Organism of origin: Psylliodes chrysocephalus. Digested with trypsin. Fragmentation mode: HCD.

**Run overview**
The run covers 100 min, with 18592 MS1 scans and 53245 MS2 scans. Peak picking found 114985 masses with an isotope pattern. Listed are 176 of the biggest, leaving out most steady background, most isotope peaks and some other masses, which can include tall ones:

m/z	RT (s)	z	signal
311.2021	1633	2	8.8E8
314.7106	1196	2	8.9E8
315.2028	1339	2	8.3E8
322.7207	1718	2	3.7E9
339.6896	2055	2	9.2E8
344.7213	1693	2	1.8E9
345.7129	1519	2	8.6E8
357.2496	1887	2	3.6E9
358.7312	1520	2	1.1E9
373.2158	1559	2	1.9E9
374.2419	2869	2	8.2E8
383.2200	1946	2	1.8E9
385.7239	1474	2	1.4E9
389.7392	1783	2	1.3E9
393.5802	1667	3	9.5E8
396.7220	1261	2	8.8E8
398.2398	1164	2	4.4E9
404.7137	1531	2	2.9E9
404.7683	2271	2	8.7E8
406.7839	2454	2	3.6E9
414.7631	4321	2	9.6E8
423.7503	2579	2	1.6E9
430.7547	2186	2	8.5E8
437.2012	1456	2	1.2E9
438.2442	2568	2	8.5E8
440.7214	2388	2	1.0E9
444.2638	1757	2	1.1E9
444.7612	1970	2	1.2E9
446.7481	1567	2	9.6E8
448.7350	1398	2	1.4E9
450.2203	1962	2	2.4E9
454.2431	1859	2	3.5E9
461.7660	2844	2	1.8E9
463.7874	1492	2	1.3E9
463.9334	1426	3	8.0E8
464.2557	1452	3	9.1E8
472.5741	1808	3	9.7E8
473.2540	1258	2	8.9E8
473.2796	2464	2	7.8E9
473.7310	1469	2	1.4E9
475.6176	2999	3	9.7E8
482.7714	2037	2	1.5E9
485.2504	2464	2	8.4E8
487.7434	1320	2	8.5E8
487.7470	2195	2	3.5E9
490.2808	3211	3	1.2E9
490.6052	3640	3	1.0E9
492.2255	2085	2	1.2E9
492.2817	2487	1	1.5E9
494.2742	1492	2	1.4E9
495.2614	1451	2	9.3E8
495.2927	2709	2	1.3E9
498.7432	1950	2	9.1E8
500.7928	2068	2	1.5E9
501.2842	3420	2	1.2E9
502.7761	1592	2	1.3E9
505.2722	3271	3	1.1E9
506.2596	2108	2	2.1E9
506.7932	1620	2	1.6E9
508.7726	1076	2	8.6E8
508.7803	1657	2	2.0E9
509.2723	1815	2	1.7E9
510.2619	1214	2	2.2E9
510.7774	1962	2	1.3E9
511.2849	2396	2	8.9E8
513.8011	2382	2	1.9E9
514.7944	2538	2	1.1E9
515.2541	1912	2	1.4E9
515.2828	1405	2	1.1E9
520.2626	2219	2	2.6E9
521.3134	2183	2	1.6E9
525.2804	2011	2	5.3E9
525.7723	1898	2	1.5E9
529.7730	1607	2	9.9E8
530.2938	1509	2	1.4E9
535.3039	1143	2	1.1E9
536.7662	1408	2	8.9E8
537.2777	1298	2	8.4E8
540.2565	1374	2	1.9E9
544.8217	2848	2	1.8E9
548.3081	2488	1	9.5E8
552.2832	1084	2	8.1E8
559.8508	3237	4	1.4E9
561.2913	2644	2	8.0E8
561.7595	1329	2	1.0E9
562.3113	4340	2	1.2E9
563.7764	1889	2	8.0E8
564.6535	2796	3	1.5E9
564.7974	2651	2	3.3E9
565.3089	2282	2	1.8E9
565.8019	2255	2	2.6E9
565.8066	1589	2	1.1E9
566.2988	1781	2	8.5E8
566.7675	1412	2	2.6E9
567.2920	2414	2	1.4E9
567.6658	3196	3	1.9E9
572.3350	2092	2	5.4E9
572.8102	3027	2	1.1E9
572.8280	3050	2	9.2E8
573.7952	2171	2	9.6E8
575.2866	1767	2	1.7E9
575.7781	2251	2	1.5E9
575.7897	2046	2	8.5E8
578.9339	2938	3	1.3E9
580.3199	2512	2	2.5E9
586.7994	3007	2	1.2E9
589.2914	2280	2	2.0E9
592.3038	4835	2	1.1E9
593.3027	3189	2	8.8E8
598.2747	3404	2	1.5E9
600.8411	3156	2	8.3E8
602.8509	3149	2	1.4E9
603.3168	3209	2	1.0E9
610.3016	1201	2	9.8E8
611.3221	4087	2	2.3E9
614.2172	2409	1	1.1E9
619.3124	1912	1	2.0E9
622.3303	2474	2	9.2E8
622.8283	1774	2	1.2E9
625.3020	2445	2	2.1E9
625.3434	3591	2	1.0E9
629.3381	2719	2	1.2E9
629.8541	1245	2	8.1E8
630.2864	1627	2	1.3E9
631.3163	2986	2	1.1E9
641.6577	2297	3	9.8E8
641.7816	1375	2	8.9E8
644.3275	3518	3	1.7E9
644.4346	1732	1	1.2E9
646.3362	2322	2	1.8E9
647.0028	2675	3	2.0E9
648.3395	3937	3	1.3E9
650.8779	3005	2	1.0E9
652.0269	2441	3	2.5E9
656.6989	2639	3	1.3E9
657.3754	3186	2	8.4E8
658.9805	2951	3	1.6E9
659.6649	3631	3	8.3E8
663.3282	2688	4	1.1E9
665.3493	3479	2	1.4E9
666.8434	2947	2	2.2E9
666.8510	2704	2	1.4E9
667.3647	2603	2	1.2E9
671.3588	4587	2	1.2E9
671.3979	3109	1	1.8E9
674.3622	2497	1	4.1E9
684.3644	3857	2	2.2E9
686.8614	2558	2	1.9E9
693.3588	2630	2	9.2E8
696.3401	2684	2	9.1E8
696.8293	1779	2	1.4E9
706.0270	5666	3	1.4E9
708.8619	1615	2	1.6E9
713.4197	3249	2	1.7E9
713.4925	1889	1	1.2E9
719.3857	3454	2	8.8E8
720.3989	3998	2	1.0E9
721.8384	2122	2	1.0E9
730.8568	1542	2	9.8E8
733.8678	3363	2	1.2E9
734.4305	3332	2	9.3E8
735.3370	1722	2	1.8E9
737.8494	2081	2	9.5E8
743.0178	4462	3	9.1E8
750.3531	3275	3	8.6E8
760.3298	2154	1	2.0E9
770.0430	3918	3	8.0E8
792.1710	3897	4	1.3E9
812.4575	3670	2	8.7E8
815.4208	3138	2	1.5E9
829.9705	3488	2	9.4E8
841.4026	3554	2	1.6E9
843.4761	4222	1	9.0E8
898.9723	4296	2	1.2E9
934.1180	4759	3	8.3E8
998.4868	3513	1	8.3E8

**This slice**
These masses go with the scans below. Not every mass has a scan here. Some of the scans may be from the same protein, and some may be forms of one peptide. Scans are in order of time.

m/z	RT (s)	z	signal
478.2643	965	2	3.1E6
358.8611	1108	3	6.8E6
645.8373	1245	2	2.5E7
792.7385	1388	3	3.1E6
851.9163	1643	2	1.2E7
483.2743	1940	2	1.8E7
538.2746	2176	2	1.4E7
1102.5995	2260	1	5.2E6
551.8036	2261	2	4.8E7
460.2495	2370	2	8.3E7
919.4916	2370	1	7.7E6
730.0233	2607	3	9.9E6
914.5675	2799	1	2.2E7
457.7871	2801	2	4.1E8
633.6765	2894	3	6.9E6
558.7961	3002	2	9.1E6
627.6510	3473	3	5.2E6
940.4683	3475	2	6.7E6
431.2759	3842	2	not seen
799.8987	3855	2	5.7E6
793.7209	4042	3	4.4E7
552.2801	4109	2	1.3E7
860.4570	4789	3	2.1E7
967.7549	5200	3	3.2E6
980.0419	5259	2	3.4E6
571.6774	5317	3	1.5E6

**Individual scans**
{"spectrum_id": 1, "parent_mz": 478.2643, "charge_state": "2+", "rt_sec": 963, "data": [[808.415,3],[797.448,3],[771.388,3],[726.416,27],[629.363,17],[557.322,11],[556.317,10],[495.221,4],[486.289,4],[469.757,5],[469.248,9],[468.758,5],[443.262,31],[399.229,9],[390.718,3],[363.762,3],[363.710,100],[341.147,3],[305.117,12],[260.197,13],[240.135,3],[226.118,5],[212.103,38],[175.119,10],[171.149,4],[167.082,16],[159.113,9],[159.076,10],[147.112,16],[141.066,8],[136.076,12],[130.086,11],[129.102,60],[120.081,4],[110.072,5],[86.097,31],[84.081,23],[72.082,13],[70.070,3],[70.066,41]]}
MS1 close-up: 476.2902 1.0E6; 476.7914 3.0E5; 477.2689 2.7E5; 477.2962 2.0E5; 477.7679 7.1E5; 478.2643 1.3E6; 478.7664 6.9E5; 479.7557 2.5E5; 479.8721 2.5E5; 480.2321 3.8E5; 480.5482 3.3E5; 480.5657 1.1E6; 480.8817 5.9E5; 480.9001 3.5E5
Rank 1: ASAPSVPQAK 98%
Ions assigned: immonium P (70.07), immonium V (72.08), immonium K-NH3 (84.08), y(1)-H2O+ (129.10), y(1)-NH3+ (130.09), b(2)-H2O+ (141.07), y(1)+ (147.11), b(2)+ (159.08), b(3)-H2O+ (212.10), internal-PQ (226.12), y(7)++ (363.71), y(8)-NH3++ (390.72), y(8)++ (399.23), y(4)+ (443.26), parent-NH3++ (469.76), y(6)+ (629.36), y(7)+ (726.42), y(8)+ (797.45)

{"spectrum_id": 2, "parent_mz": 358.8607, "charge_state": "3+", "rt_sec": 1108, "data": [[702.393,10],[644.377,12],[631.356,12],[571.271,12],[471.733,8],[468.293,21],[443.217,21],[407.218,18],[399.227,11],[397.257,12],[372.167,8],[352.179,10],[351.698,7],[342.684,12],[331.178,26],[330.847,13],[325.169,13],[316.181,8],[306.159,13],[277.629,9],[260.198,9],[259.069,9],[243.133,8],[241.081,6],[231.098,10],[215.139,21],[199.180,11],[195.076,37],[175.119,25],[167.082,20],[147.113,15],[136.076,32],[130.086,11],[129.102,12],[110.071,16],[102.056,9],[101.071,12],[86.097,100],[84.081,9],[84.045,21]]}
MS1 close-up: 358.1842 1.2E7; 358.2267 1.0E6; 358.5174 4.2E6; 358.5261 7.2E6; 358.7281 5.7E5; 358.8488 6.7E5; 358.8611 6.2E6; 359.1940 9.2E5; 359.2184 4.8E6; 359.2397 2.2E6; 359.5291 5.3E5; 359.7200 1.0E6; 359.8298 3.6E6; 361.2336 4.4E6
Rank 1: LEEAYAHIK isolated at M+1 99%
Ions assigned: immonium E-H2O (84.05), immonium K-NH3 (84.08), immonium L/I (86.10), immonium E (102.06), immonium H (110.07), y(1)-H2O+ (129.10), y(1)-NH3+ (130.09), immonium Y (136.08), y(1)+ (147.11), a(2)+ (215.14), b(2)+ (243.13), y(2)+ (260.20), y(5)++ (316.18), y(6)++ (351.70), internal-YAH (372.17), y(3)+ (397.26), y(7)-H2O++ (407.22), b(4)+ (443.22), y(4)+ (468.29), y(8)-H2O++ (471.73), y(5)+ (631.36), y(6)+ (702.39)

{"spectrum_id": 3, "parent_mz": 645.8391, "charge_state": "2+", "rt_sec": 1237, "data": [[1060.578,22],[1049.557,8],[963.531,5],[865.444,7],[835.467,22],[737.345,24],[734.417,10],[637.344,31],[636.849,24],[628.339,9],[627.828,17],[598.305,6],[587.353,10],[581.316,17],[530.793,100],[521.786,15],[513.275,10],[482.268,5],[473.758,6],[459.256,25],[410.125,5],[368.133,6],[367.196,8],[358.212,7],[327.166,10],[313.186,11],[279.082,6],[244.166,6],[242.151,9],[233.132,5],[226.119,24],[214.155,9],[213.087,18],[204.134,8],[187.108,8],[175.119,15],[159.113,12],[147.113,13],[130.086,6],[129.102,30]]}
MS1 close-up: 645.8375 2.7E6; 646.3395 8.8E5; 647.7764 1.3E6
Rank 1: (+42.01)-STPQTFKPSAGK 99%
Ions assigned: y(1)-H2O+ (129.10), y(1)-NH3+ (130.09), y(1)+ (147.11), y(2)-NH3+ (187.11), y(2)+ (204.13), b(2)-H2O+ (213.09), internal-PQ (226.12), internal-KPS (313.19), internal-TPQ (327.17), y(5)+ (459.26), y(9)-NH3++ (473.76), y(9)++ (482.27), y(10)-H2O++ (521.79), y(10)++ (530.79), y(11)++ (581.32), y(6)+ (587.35), y(7)+ (734.42), y(8)+ (835.47), y(9)+ (963.53), y(10)+ (1060.58)

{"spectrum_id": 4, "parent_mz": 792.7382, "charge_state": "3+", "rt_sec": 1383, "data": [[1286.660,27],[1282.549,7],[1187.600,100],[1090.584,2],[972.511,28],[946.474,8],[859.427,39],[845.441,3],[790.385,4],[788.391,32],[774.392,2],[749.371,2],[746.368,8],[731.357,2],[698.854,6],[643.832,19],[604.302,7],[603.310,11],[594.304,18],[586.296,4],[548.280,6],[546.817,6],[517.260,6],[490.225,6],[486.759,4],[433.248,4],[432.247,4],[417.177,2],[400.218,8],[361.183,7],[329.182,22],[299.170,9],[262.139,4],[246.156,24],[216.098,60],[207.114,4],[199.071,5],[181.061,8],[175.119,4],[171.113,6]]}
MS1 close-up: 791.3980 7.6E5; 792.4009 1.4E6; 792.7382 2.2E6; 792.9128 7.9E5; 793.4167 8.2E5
Rank 1: not identified
Several fragments fit a peptide of similar m/z: VAQPGSVTVAASPSEGK, charge 2, m/z 792.92; its peaks: b(2)+ (171.11), b(3)+ (299.17), y(5)+ (517.26), y(8)+ (746.37), y(9)+ (845.44), y(14)+ (1286.66)

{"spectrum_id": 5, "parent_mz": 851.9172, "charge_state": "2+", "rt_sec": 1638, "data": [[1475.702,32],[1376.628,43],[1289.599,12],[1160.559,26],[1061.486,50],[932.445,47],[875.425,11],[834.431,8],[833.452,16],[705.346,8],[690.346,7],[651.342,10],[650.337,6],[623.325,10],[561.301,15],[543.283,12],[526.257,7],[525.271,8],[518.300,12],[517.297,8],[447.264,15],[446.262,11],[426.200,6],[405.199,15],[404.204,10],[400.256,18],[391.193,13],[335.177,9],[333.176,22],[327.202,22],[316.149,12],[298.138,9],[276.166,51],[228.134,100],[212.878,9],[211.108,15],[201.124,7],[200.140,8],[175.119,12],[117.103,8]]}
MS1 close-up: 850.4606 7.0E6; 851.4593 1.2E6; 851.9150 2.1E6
Rank 1: VQVSEVEGGQEGIDTR 99%
Ions assigned: y(1)+ (175.12), a(2)+ (200.14), b(2)-NH3+ (211.11), b(2)+ (228.13), y(2)+ (276.17), internal-VSE-H2O (298.14), internal-VSE (316.15), b(3)+ (327.20), y(3)+ (391.19), b(5)-H2O+ (525.27), b(5)-NH3+ (526.26), b(5)+ (543.28), y(5)+ (561.30), y(6)+ (690.35), y(8)+ (875.43), y(9)+ (932.45), y(10)+ (1061.49), y(11)+ (1160.56), y(12)+ (1289.60), y(13)+ (1376.63), y(14)+ (1475.70)

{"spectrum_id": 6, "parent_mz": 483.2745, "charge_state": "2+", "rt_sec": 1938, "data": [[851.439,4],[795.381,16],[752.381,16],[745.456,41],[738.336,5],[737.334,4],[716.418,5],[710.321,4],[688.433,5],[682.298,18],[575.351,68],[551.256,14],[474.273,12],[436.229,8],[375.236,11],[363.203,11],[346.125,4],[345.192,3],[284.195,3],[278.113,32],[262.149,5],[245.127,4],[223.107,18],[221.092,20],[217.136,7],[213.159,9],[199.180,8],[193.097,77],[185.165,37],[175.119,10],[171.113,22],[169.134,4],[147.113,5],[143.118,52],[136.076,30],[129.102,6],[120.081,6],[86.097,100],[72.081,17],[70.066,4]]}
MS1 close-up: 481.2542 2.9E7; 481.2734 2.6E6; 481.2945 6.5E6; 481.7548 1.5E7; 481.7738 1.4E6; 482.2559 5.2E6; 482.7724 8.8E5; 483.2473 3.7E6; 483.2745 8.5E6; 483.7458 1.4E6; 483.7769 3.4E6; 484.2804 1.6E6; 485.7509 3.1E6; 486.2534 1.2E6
Rank 1: GYGITVISR 99%
Ions assigned: immonium V (72.08), immonium L/I (86.10), immonium Y (136.08), internal-GI-CO (143.12), internal-GI (171.11), y(1)+ (175.12), internal-VI-CO (185.17), a(2)+ (193.10), internal-VI (213.16), b(2)+ (221.09), y(2)-NH3+ (245.13), y(2)+ (262.15), b(3)+ (278.11), y(3)+ (375.24), parent-H2O++ (474.27), y(5)+ (575.35), y(6)+ (688.43), y(7)+ (745.46)

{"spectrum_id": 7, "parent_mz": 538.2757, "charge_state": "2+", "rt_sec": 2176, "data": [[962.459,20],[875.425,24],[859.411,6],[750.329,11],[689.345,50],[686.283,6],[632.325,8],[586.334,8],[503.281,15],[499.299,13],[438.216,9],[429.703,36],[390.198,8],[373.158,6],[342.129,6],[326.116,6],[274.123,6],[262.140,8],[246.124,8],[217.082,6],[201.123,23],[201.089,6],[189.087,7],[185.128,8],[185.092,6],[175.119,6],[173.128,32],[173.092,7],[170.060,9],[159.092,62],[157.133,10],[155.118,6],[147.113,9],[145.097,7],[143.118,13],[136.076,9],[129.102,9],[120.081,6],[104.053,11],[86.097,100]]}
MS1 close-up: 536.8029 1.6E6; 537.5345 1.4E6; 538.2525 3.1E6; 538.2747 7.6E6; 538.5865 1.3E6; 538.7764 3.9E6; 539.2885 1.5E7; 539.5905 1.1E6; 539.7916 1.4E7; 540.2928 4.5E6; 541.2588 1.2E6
Rank 1: LSWGELQDK 99%
Ions assigned: immonium L/I (86.10), y(1)-H2O+ (129.10), y(1)+ (147.11), immonium W (159.09), a(2)+ (173.13), b(2)+ (201.12), y(2)+ (262.14), y(3)+ (390.20), y(7)-NH3++ (429.70), y(7)++ (438.22), y(4)+ (503.28), y(5)+ (632.33), y(6)+ (689.35), y(7)+ (875.43), y(8)+ (962.46)

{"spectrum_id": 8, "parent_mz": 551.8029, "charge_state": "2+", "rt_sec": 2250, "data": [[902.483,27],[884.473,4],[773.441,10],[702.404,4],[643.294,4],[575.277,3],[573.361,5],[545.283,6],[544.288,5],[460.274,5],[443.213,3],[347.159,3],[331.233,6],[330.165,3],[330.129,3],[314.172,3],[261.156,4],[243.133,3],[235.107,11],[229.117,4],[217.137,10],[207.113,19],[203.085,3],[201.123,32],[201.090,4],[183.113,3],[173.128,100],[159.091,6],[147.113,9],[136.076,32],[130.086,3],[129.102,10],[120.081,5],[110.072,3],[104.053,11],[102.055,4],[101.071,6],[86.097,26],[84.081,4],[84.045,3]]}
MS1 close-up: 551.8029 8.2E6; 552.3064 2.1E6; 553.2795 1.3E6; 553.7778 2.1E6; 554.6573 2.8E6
Rank 1: TVEAEIEALK 99%
Ions assigned: immonium E-H2O (84.05), immonium K-NH3 (84.08), immonium L/I (86.10), immonium E (102.06), y(1)-H2O+ (129.10), y(1)-NH3+ (130.09), y(1)+ (147.11), a(2)+ (173.13), b(2)-H2O+ (183.11), b(2)+ (201.12), internal-VE (229.12), internal-EI (243.13), internal-AEI (314.17), internal-EAE (330.13), b(3)+ (330.17), y(3)+ (331.23), internal-EAEI (443.21), y(4)+ (460.27), y(5)+ (573.36), y(6)+ (702.40), y(7)+ (773.44), y(8)-H2O+ (884.47), y(8)+ (902.48)

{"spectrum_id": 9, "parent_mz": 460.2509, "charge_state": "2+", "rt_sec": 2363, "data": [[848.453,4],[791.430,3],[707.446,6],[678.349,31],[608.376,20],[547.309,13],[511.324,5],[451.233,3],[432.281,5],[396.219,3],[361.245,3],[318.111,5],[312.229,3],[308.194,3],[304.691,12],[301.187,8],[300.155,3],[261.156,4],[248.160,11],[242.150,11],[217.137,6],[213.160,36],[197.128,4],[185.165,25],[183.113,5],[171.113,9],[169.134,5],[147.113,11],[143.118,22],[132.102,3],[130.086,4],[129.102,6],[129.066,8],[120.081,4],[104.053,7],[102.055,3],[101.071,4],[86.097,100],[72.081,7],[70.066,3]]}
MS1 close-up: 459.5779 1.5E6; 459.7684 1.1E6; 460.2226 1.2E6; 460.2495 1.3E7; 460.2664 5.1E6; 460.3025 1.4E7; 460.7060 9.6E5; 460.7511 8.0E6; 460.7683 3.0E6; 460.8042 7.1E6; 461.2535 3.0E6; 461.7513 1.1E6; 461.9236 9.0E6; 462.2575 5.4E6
Rank 1: AGIMDALTK 99%
Ions assigned: immonium L/I (86.10), a(2)+ (101.07), immonium M (104.05), b(2)+ (129.07), y(1)-H2O+ (129.10), y(1)-NH3+ (130.09), internal-GI-CO (143.12), y(1)+ (147.11), internal-GI (171.11), b(3)+ (242.15), y(2)+ (248.16), internal-DAL (300.16), internal-MDA (318.11), y(3)+ (361.25), y(7)++ (396.22), y(4)+ (432.28), y(5)+ (547.31), y(6)+ (678.35), y(7)+ (791.43), y(8)+ (848.45)
Probably mixed in: IVVPPLPGK, charge 2, m/z 460.30; its peaks: b(2)+ (213.16), y(3)+ (301.19), b(3)+ (312.23), y(5)+ (511.32), y(6)+ (608.38), y(7)+ (707.45)

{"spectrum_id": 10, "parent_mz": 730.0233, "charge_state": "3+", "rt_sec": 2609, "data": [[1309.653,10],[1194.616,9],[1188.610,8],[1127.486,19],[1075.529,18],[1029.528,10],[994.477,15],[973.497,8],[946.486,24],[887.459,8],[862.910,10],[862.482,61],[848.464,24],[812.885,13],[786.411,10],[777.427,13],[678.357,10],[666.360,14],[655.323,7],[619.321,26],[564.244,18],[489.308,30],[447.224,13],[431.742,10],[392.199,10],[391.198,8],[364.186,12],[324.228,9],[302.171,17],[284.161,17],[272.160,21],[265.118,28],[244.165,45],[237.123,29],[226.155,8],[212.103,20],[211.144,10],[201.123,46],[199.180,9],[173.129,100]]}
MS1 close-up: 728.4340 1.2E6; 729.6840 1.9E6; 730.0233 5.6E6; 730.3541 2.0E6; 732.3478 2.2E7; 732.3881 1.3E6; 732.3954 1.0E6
Rank 1: VHGVLN(+0.98)GVAPNPC(+57.02)TNMEFTK isolated at M+2 40%; or something else 60%
Ions assigned: y(9)++ (564.24), b(7)+ (678.36), b(8)+ (777.43), b(9)+ (848.46), y(9)+ (1127.49)

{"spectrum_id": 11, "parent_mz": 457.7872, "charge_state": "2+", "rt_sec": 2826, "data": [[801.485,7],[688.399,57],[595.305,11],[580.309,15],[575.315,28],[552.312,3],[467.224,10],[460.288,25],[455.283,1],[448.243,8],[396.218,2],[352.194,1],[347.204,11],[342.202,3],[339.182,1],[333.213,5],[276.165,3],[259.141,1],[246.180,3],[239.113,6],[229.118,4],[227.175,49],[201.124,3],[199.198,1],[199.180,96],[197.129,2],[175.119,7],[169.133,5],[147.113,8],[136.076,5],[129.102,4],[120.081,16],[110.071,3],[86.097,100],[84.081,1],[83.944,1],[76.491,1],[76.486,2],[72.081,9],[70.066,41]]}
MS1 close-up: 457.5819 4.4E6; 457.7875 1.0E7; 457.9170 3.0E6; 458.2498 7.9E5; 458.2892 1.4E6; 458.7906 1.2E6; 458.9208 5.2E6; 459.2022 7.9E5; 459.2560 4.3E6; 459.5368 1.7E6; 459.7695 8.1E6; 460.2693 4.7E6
Rank 1: LLLDIATR 90%
Ions assigned: immonium L/I (86.10), y(1)+ (175.12), a(2)+ (199.18), internal-LD-CO (201.12), b(2)+ (227.18), internal-LD (229.12), y(2)-NH3+ (259.14), y(2)+ (276.17), internal-LLD (342.20), y(3)+ (347.20), b(4)+ (455.28), y(4)+ (460.29), y(5)+ (575.32), y(6)+ (688.40), y(7)+ (801.49)

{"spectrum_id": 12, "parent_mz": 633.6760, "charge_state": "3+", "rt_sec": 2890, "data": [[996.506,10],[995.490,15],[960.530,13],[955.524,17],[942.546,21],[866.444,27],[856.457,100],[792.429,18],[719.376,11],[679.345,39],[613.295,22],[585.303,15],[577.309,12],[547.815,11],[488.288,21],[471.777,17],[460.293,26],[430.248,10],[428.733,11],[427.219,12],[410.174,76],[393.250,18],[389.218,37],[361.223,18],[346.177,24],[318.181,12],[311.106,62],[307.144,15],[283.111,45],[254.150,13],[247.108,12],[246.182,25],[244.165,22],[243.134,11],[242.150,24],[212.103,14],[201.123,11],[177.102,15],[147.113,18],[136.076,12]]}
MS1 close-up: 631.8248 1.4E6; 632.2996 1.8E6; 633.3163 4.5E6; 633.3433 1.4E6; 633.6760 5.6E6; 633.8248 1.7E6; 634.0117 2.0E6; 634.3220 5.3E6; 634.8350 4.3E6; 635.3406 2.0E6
Rank 1: PGHILIGGGTGFIGTTLC(+57.02)K 90%
Ions assigned: y(1)+ (147.11), y(2)+ (307.14), y(6)+ (679.35), y(7)+ (792.43), b(11)+ (960.53)

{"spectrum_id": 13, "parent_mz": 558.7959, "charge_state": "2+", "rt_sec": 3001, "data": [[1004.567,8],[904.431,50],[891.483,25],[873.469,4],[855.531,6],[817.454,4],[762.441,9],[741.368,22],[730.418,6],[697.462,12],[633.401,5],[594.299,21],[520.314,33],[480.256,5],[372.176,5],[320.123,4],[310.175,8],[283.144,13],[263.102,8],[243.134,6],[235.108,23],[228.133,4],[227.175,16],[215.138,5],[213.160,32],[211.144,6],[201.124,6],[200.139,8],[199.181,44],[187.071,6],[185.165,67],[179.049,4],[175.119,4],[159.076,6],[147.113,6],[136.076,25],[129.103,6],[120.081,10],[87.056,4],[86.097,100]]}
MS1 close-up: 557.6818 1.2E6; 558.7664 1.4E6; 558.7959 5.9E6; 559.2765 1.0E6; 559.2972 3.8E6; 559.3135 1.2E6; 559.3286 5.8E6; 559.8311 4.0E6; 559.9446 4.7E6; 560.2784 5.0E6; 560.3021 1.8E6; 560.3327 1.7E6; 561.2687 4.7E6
Rank 1: VIYFNFTGR 99%
Ions assigned: immonium L/I (86.10), immonium N (87.06), immonium F (120.08), immonium Y (136.08), internal-TG (159.08), y(1)+ (175.12), a(2)+ (185.17), b(2)+ (213.16), y(4)+ (480.26), y(5)+ (594.30), y(6)+ (741.37), y(7)+ (904.43)
Probably mixed in: ILEEIPLYK, charge 2, m/z 559.33; its peaks: y(1)+ (147.11), b(2)+ (227.18), y(2)+ (310.18), y(4)+ (520.31), y(5)+ (633.40), y(6)+ (762.44), y(7)+ (891.48), y(8)+ (1004.57)

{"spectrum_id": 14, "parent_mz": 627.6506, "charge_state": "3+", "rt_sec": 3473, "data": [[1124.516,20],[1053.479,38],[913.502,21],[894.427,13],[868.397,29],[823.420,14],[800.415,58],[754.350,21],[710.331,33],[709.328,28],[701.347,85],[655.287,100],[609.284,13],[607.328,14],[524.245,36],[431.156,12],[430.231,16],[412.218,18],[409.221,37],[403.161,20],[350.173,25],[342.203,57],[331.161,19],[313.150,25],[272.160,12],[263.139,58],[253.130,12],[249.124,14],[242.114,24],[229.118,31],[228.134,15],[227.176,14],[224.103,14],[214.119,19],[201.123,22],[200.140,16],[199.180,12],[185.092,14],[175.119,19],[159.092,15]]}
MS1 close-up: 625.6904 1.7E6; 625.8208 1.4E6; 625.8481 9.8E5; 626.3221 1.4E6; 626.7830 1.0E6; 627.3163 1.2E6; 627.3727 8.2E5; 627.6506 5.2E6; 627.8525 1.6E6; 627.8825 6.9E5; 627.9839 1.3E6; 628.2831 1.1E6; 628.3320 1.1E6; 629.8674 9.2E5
Rank 1: GTTAVVNLAGQNVMDFSR isolated at M+1 99%
Ions assigned: y(1)+ (175.12), b(3)-H2O+ (242.11), internal-TAV (272.16), b(4)-H2O+ (313.15), b(4)+ (331.16), y(3)+ (409.22), b(5)-H2O+ (412.22), b(5)+ (430.23), y(4)+ (524.25), y(5)+ (655.29), y(6)+ (754.35), y(7)+ (868.40), y(9)+ (1053.48), y(10)+ (1124.52)

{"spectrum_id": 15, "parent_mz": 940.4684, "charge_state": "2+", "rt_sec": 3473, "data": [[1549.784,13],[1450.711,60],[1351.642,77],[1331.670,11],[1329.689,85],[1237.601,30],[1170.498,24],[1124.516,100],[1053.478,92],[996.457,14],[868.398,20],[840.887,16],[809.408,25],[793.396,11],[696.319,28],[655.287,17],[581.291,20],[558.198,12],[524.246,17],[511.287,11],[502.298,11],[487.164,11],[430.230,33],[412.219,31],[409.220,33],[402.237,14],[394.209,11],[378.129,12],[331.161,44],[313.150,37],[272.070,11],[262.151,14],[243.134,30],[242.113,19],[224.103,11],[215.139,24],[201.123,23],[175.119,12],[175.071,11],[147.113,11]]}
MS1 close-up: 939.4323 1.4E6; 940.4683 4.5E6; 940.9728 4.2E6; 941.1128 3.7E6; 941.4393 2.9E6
Rank 1: GTTAVVNLAGQNVMDFSR 99%
Ions assigned: y(1)+ (175.12), b(3)-H2O+ (242.11), y(2)+ (262.15), b(4)-H2O+ (313.15), b(4)+ (331.16), a(5)+ (402.24), y(3)+ (409.22), b(5)-H2O+ (412.22), b(5)+ (430.23), b(6)-H2O+ (511.29), y(4)+ (524.25), y(5)+ (655.29), y(7)+ (868.40), y(8)+ (996.46), y(9)+ (1053.48), y(10)+ (1124.52), y(11)+ (1237.60), y(12)+ (1351.64), y(13)+ (1450.71), y(14)+ (1549.78)

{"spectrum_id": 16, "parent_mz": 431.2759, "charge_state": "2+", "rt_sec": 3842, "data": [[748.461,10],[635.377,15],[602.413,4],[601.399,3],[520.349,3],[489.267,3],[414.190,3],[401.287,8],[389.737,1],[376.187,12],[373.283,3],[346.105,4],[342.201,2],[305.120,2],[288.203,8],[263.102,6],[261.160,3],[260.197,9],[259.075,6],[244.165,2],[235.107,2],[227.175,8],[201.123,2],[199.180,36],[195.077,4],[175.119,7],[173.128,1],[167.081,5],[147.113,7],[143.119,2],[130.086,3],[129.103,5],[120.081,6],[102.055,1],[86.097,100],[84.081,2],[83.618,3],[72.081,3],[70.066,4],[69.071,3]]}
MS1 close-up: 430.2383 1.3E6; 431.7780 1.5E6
Rank 1: ILDFLLK 99%
Ions assigned: immonium K-NH3 (84.08), immonium L/I (86.10), immonium F (120.08), y(1)-H2O+ (129.10), y(1)-NH3+ (130.09), y(1)+ (147.11), a(2)+ (199.18), b(2)+ (227.18), internal-DF-CO (235.11), y(2)+ (260.20), internal-FL (261.16), internal-DF (263.10), b(3)+ (342.20), y(3)+ (373.28), internal-LDF (376.19), b(4)+ (489.27), y(4)+ (520.35), y(5)+ (635.38), y(6)+ (748.46)

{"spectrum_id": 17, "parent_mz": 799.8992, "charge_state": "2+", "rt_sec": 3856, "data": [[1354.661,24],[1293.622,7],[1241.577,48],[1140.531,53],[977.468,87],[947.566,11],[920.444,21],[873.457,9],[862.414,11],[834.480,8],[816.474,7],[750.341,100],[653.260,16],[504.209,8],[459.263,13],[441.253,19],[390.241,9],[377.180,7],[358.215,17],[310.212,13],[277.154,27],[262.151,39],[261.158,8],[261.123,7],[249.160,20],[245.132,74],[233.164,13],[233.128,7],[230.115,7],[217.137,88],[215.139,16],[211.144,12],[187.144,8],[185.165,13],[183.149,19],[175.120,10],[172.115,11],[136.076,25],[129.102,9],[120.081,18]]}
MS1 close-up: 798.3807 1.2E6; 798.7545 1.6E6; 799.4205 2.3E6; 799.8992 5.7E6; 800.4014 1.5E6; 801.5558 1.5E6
Rank 1: MILTYGGIPFEDSR 99%
Ions assigned: immonium F (120.08), immonium Y (136.08), y(1)+ (175.12), internal-IP-CO (183.15), internal-LT-CO (187.14), internal-IP (211.14), internal-LT (215.14), a(2)+ (217.14), b(2)+ (245.13), y(2)+ (262.15), b(3)+ (358.22), y(3)+ (377.18), b(4)-H2O+ (441.25), b(4)+ (459.26), y(6)+ (750.34), y(8)+ (920.44), y(9)+ (977.47), y(10)+ (1140.53), y(11)+ (1241.58), y(12)+ (1354.66)

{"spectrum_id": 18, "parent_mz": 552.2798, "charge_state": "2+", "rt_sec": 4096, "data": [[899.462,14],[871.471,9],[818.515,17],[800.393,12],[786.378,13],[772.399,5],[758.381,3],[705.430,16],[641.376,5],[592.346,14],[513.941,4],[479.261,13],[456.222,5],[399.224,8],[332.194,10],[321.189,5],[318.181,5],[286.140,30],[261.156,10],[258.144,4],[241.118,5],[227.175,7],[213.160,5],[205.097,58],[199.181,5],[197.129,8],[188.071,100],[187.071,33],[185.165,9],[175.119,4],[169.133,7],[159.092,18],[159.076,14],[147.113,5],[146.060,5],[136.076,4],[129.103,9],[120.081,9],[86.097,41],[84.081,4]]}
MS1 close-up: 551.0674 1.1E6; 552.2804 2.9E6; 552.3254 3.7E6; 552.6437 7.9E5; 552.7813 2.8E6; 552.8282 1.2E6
Rank 1: VPPGGFSSGLW 65%; or something else 35%
Ions assigned: immonium L/I (86.10), immonium F (120.08), immonium W (159.09), a(2)+ (169.13), b(2)+ (197.13), y(1)+ (205.10), internal-SGL (258.14), y(2)+ (318.18), internal-PPGGF (456.22), a(9)+ (758.38), b(9)+ (786.38), a(10)+ (871.47), b(10)+ (899.46)
Probably mixed in: DAVLLIFANK, charge 2, m/z 552.33; its peaks: y(1)+ (147.11), b(2)+ (187.07), y(2)+ (261.16), b(3)+ (286.14), y(3)+ (332.19), b(4)+ (399.22), y(4)+ (479.26), y(5)+ (592.35), y(6)+ (705.43), y(7)+ (818.52)

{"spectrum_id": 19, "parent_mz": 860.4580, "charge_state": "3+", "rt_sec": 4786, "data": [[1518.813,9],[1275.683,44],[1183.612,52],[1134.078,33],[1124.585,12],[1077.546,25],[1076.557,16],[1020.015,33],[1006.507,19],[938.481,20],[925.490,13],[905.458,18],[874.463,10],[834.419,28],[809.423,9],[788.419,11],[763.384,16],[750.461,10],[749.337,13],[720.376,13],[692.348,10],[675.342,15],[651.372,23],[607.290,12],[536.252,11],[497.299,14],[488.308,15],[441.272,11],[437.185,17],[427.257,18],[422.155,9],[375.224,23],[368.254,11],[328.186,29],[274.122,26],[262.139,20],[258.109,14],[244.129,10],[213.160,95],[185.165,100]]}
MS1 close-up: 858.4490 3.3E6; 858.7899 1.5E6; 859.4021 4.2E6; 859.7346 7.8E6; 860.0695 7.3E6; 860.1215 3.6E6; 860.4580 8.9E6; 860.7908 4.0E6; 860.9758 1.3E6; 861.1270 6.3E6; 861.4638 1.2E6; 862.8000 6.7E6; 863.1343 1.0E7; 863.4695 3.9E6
Rank 1: VLVDLYEEVDKPEDALVYIIDK isolated at M+1 99%
Ions assigned: a(2)+ (185.17), b(2)+ (213.16), y(2)-H2O+ (244.13), y(2)+ (262.14), internal-LVD (328.19), y(3)+ (375.22), internal-YEE (422.16), b(4)+ (427.26), internal-LVDL (441.27), y(4)+ (488.31), y(5)+ (651.37), y(16)++ (938.48), y(17)++ (1020.02), y(18)++ (1076.56), y(19)++ (1134.08), y(20)++ (1183.61), y(11)+ (1275.68), y(13)+ (1518.81)

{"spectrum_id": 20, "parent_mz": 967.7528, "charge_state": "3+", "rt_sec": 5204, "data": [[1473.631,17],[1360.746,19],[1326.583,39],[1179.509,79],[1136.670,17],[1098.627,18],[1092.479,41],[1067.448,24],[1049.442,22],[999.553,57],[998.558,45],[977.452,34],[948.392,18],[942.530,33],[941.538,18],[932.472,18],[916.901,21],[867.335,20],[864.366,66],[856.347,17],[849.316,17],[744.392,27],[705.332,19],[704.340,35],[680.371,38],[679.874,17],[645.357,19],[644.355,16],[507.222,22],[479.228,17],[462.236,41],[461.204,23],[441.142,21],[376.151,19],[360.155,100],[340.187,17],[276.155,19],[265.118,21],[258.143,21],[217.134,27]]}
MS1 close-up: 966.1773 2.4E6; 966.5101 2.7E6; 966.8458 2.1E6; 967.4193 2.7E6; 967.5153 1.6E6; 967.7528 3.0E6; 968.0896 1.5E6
Rank 1: EYTEESQVTPFDFFSDLC(+57.02)NQWEK isolated at M+2 99%
Ions assigned: y(2)-H2O+ (258.14), a(2)+ (265.12), y(2)+ (276.16), internal-PFD (360.16), b(3)-H2O+ (376.15), internal-TPFD (461.20), y(3)+ (462.24), internal-PFDF (507.22), y(5)+ (704.34), b(7)-H2O+ (849.32), y(6)+ (864.37), b(7)+ (867.34), y(14)++ (916.90), b(8)-H2O+ (948.39), y(7)+ (977.45), b(9)-H2O+ (1049.44), b(9)+ (1067.45), y(8)+ (1092.48), y(9)+ (1179.51), y(10)+ (1326.58), y(11)+ (1473.63)

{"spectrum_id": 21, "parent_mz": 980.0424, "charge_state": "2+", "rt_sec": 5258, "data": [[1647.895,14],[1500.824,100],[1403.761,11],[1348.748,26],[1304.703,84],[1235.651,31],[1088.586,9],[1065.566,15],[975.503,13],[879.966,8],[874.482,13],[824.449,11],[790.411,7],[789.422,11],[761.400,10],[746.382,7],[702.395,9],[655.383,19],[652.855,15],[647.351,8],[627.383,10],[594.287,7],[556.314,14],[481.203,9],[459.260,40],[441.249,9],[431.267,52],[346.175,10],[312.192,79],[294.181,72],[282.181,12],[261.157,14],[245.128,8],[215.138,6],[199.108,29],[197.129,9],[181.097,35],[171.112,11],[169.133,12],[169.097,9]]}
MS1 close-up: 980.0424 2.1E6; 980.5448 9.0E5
Rank 1: PTLFPVPSFVLNC(+57.02)LLNK 99%
Ions assigned: internal-PV-CO (169.13), a(2)+ (171.11), b(2)-H2O+ (181.10), internal-PV (197.13), b(2)+ (199.11), internal-TL (215.14), internal-FP (245.13), y(2)+ (261.16), b(3)-H2O+ (294.18), b(3)+ (312.19), a(4)+ (431.27), b(4)-H2O+ (441.25), b(4)+ (459.26), b(5)+ (556.31), a(6)+ (627.38), y(5)+ (647.35), y(11)++ (652.86), b(6)+ (655.38), y(12)++ (702.40), y(6)+ (761.40), y(14)++ (824.45), y(7)+ (874.48), y(11)+ (1304.70), y(12)+ (1403.76), y(13)+ (1500.82), y(14)+ (1647.90)

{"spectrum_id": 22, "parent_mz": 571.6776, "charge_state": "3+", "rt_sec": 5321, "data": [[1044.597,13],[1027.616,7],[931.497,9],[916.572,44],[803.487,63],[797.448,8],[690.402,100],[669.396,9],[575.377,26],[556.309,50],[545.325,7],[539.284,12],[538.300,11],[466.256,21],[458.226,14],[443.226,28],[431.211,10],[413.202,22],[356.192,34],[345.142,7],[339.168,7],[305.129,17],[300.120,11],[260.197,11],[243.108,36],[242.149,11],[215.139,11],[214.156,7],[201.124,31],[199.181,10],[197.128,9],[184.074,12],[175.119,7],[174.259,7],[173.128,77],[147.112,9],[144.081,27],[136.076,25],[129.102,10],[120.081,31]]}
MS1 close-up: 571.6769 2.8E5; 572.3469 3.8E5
Rank 1: SINQLLQIIDTTLLK 99%
Ions assigned: y(1)-H2O+ (129.10), y(1)+ (147.11), a(2)+ (173.13), internal-TL-H2O (197.13), b(2)+ (201.12), internal-QL-CO (214.16), internal-TL (215.14), internal-QL (242.15), internal-NQ (243.11), y(2)+ (260.20), internal-INQ (356.19), internal-IDTT (431.21), b(4)+ (443.23), b(5)-H2O+ (538.30), b(5)-NH3+ (539.28), b(5)+ (556.31), y(5)+ (575.38), b(6)+ (669.40), y(6)+ (690.40), b(7)+ (797.45), y(7)+ (803.49), y(8)+ (916.57), y(9)-NH3+ (1027.62)

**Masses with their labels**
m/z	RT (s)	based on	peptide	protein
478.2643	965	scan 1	ASAPSVPQAK	Microtubule-associated protein Jupiter (A0A9P0D407)
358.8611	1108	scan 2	LEEAYAHIK isolated at M+1	c-Myc-binding protein (A0A9P0D822)
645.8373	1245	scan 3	(+42.01)-STPQTFKPSAGK	c-Myc-binding protein (A0A9P0D822)
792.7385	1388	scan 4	not assigned	-
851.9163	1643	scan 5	VQVSEVEGGQEGIDTR	c-Myc-binding protein (A0A9P0D822)
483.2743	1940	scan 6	GYGITVISR	Epimerase family protein SDR39U1 (A0A9P0DBH0)
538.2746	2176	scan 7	LSWGELQDK	Epimerase family protein SDR39U1 (A0A9P0DBH0)
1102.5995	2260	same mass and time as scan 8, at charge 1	TVEAEIEALK	c-Myc-binding protein (A0A9P0D822)
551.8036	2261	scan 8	TVEAEIEALK	c-Myc-binding protein (A0A9P0D822)
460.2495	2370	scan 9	AGIMDALTK	c-Myc-binding protein (A0A9P0D822)
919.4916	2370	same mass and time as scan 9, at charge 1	AGIMDALTK	c-Myc-binding protein (A0A9P0D822)
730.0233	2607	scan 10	VHGVLN(+0.98)GVAPNPC(+57.02)TNMEFTK isolated at M+2 (only a guess)	Epimerase family protein SDR39U1 (A0A9P0DBH0), if the peptide is right
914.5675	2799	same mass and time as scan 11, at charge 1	LLLDIATR	-
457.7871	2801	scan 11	LLLDIATR	-
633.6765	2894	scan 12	PGHILIGGGTGFIGTTLC(+57.02)K	Epimerase family protein SDR39U1 (A0A9P0DBH0)
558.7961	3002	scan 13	VIYFNFTGR	glutathione transferase (A0A9P0CK29)
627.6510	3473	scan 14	GTTAVVNLAGQNVMDFSR isolated at M+1	Epimerase family protein SDR39U1 (A0A9P0DBH0)
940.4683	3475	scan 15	GTTAVVNLAGQNVMDFSR	Epimerase family protein SDR39U1 (A0A9P0DBH0)
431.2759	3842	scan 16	ILDFLLK	CNH domain-containing protein (A0A9P0CYL0)
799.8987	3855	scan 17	MILTYGGIPFEDSR	glutathione transferase (A0A9P0CK29)
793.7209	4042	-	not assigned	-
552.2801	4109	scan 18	VPPGGFSSGLW (uncertain)	Microtubule-associated protein Jupiter (A0A9P0D407), if the peptide is right
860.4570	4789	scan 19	VLVDLYEEVDKPEDALVYIIDK isolated at M+1	c-Myc-binding protein (A0A9P0D822)
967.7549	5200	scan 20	EYTEESQVTPFDFFSDLC(+57.02)NQWEK isolated at M+2	Epimerase family protein SDR39U1 (A0A9P0DBH0)
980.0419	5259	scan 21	PTLFPVPSFVLNC(+57.02)LLNK	Epimerase family protein SDR39U1 (A0A9P0DBH0)
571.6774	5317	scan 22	SINQLLQIIDTTLLK	CNH domain-containing protein (A0A9P0CYL0)

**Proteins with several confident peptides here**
- Scans 2, 3, 5, 8, 9 and 19: 6 peptides of c-Myc-binding protein (PSYICH_LOCUS14790, A0A9P0D822). These scans cover residues 2-13, 24-54 and 71-105 of its 133 residues.
- Scans 6, 7, 12, 14, 15, 20 and 21: 6 peptides of Epimerase family protein SDR39U1 (PSYICH_LOCUS15132, A0A9P0DBH0). These scans cover residues 12-30, 36-44, 51-59, 64-81, 132-154 and 256-272 of its 311 residues. Scan 10 may belong here too.
- Scans 13 and 17: 2 peptides of glutathione transferase (PSYICH_LOCUS2702, A0A9P0CK29). These scans cover residues 7-15 and 21-34 of its 215 residues.
- Scans 16 and 22: 2 peptides of CNH domain-containing protein (PSYICH_LOCUS11107, A0A9P0CYL0). These scans cover residues 444-458 and 570-576 of its 846 residues.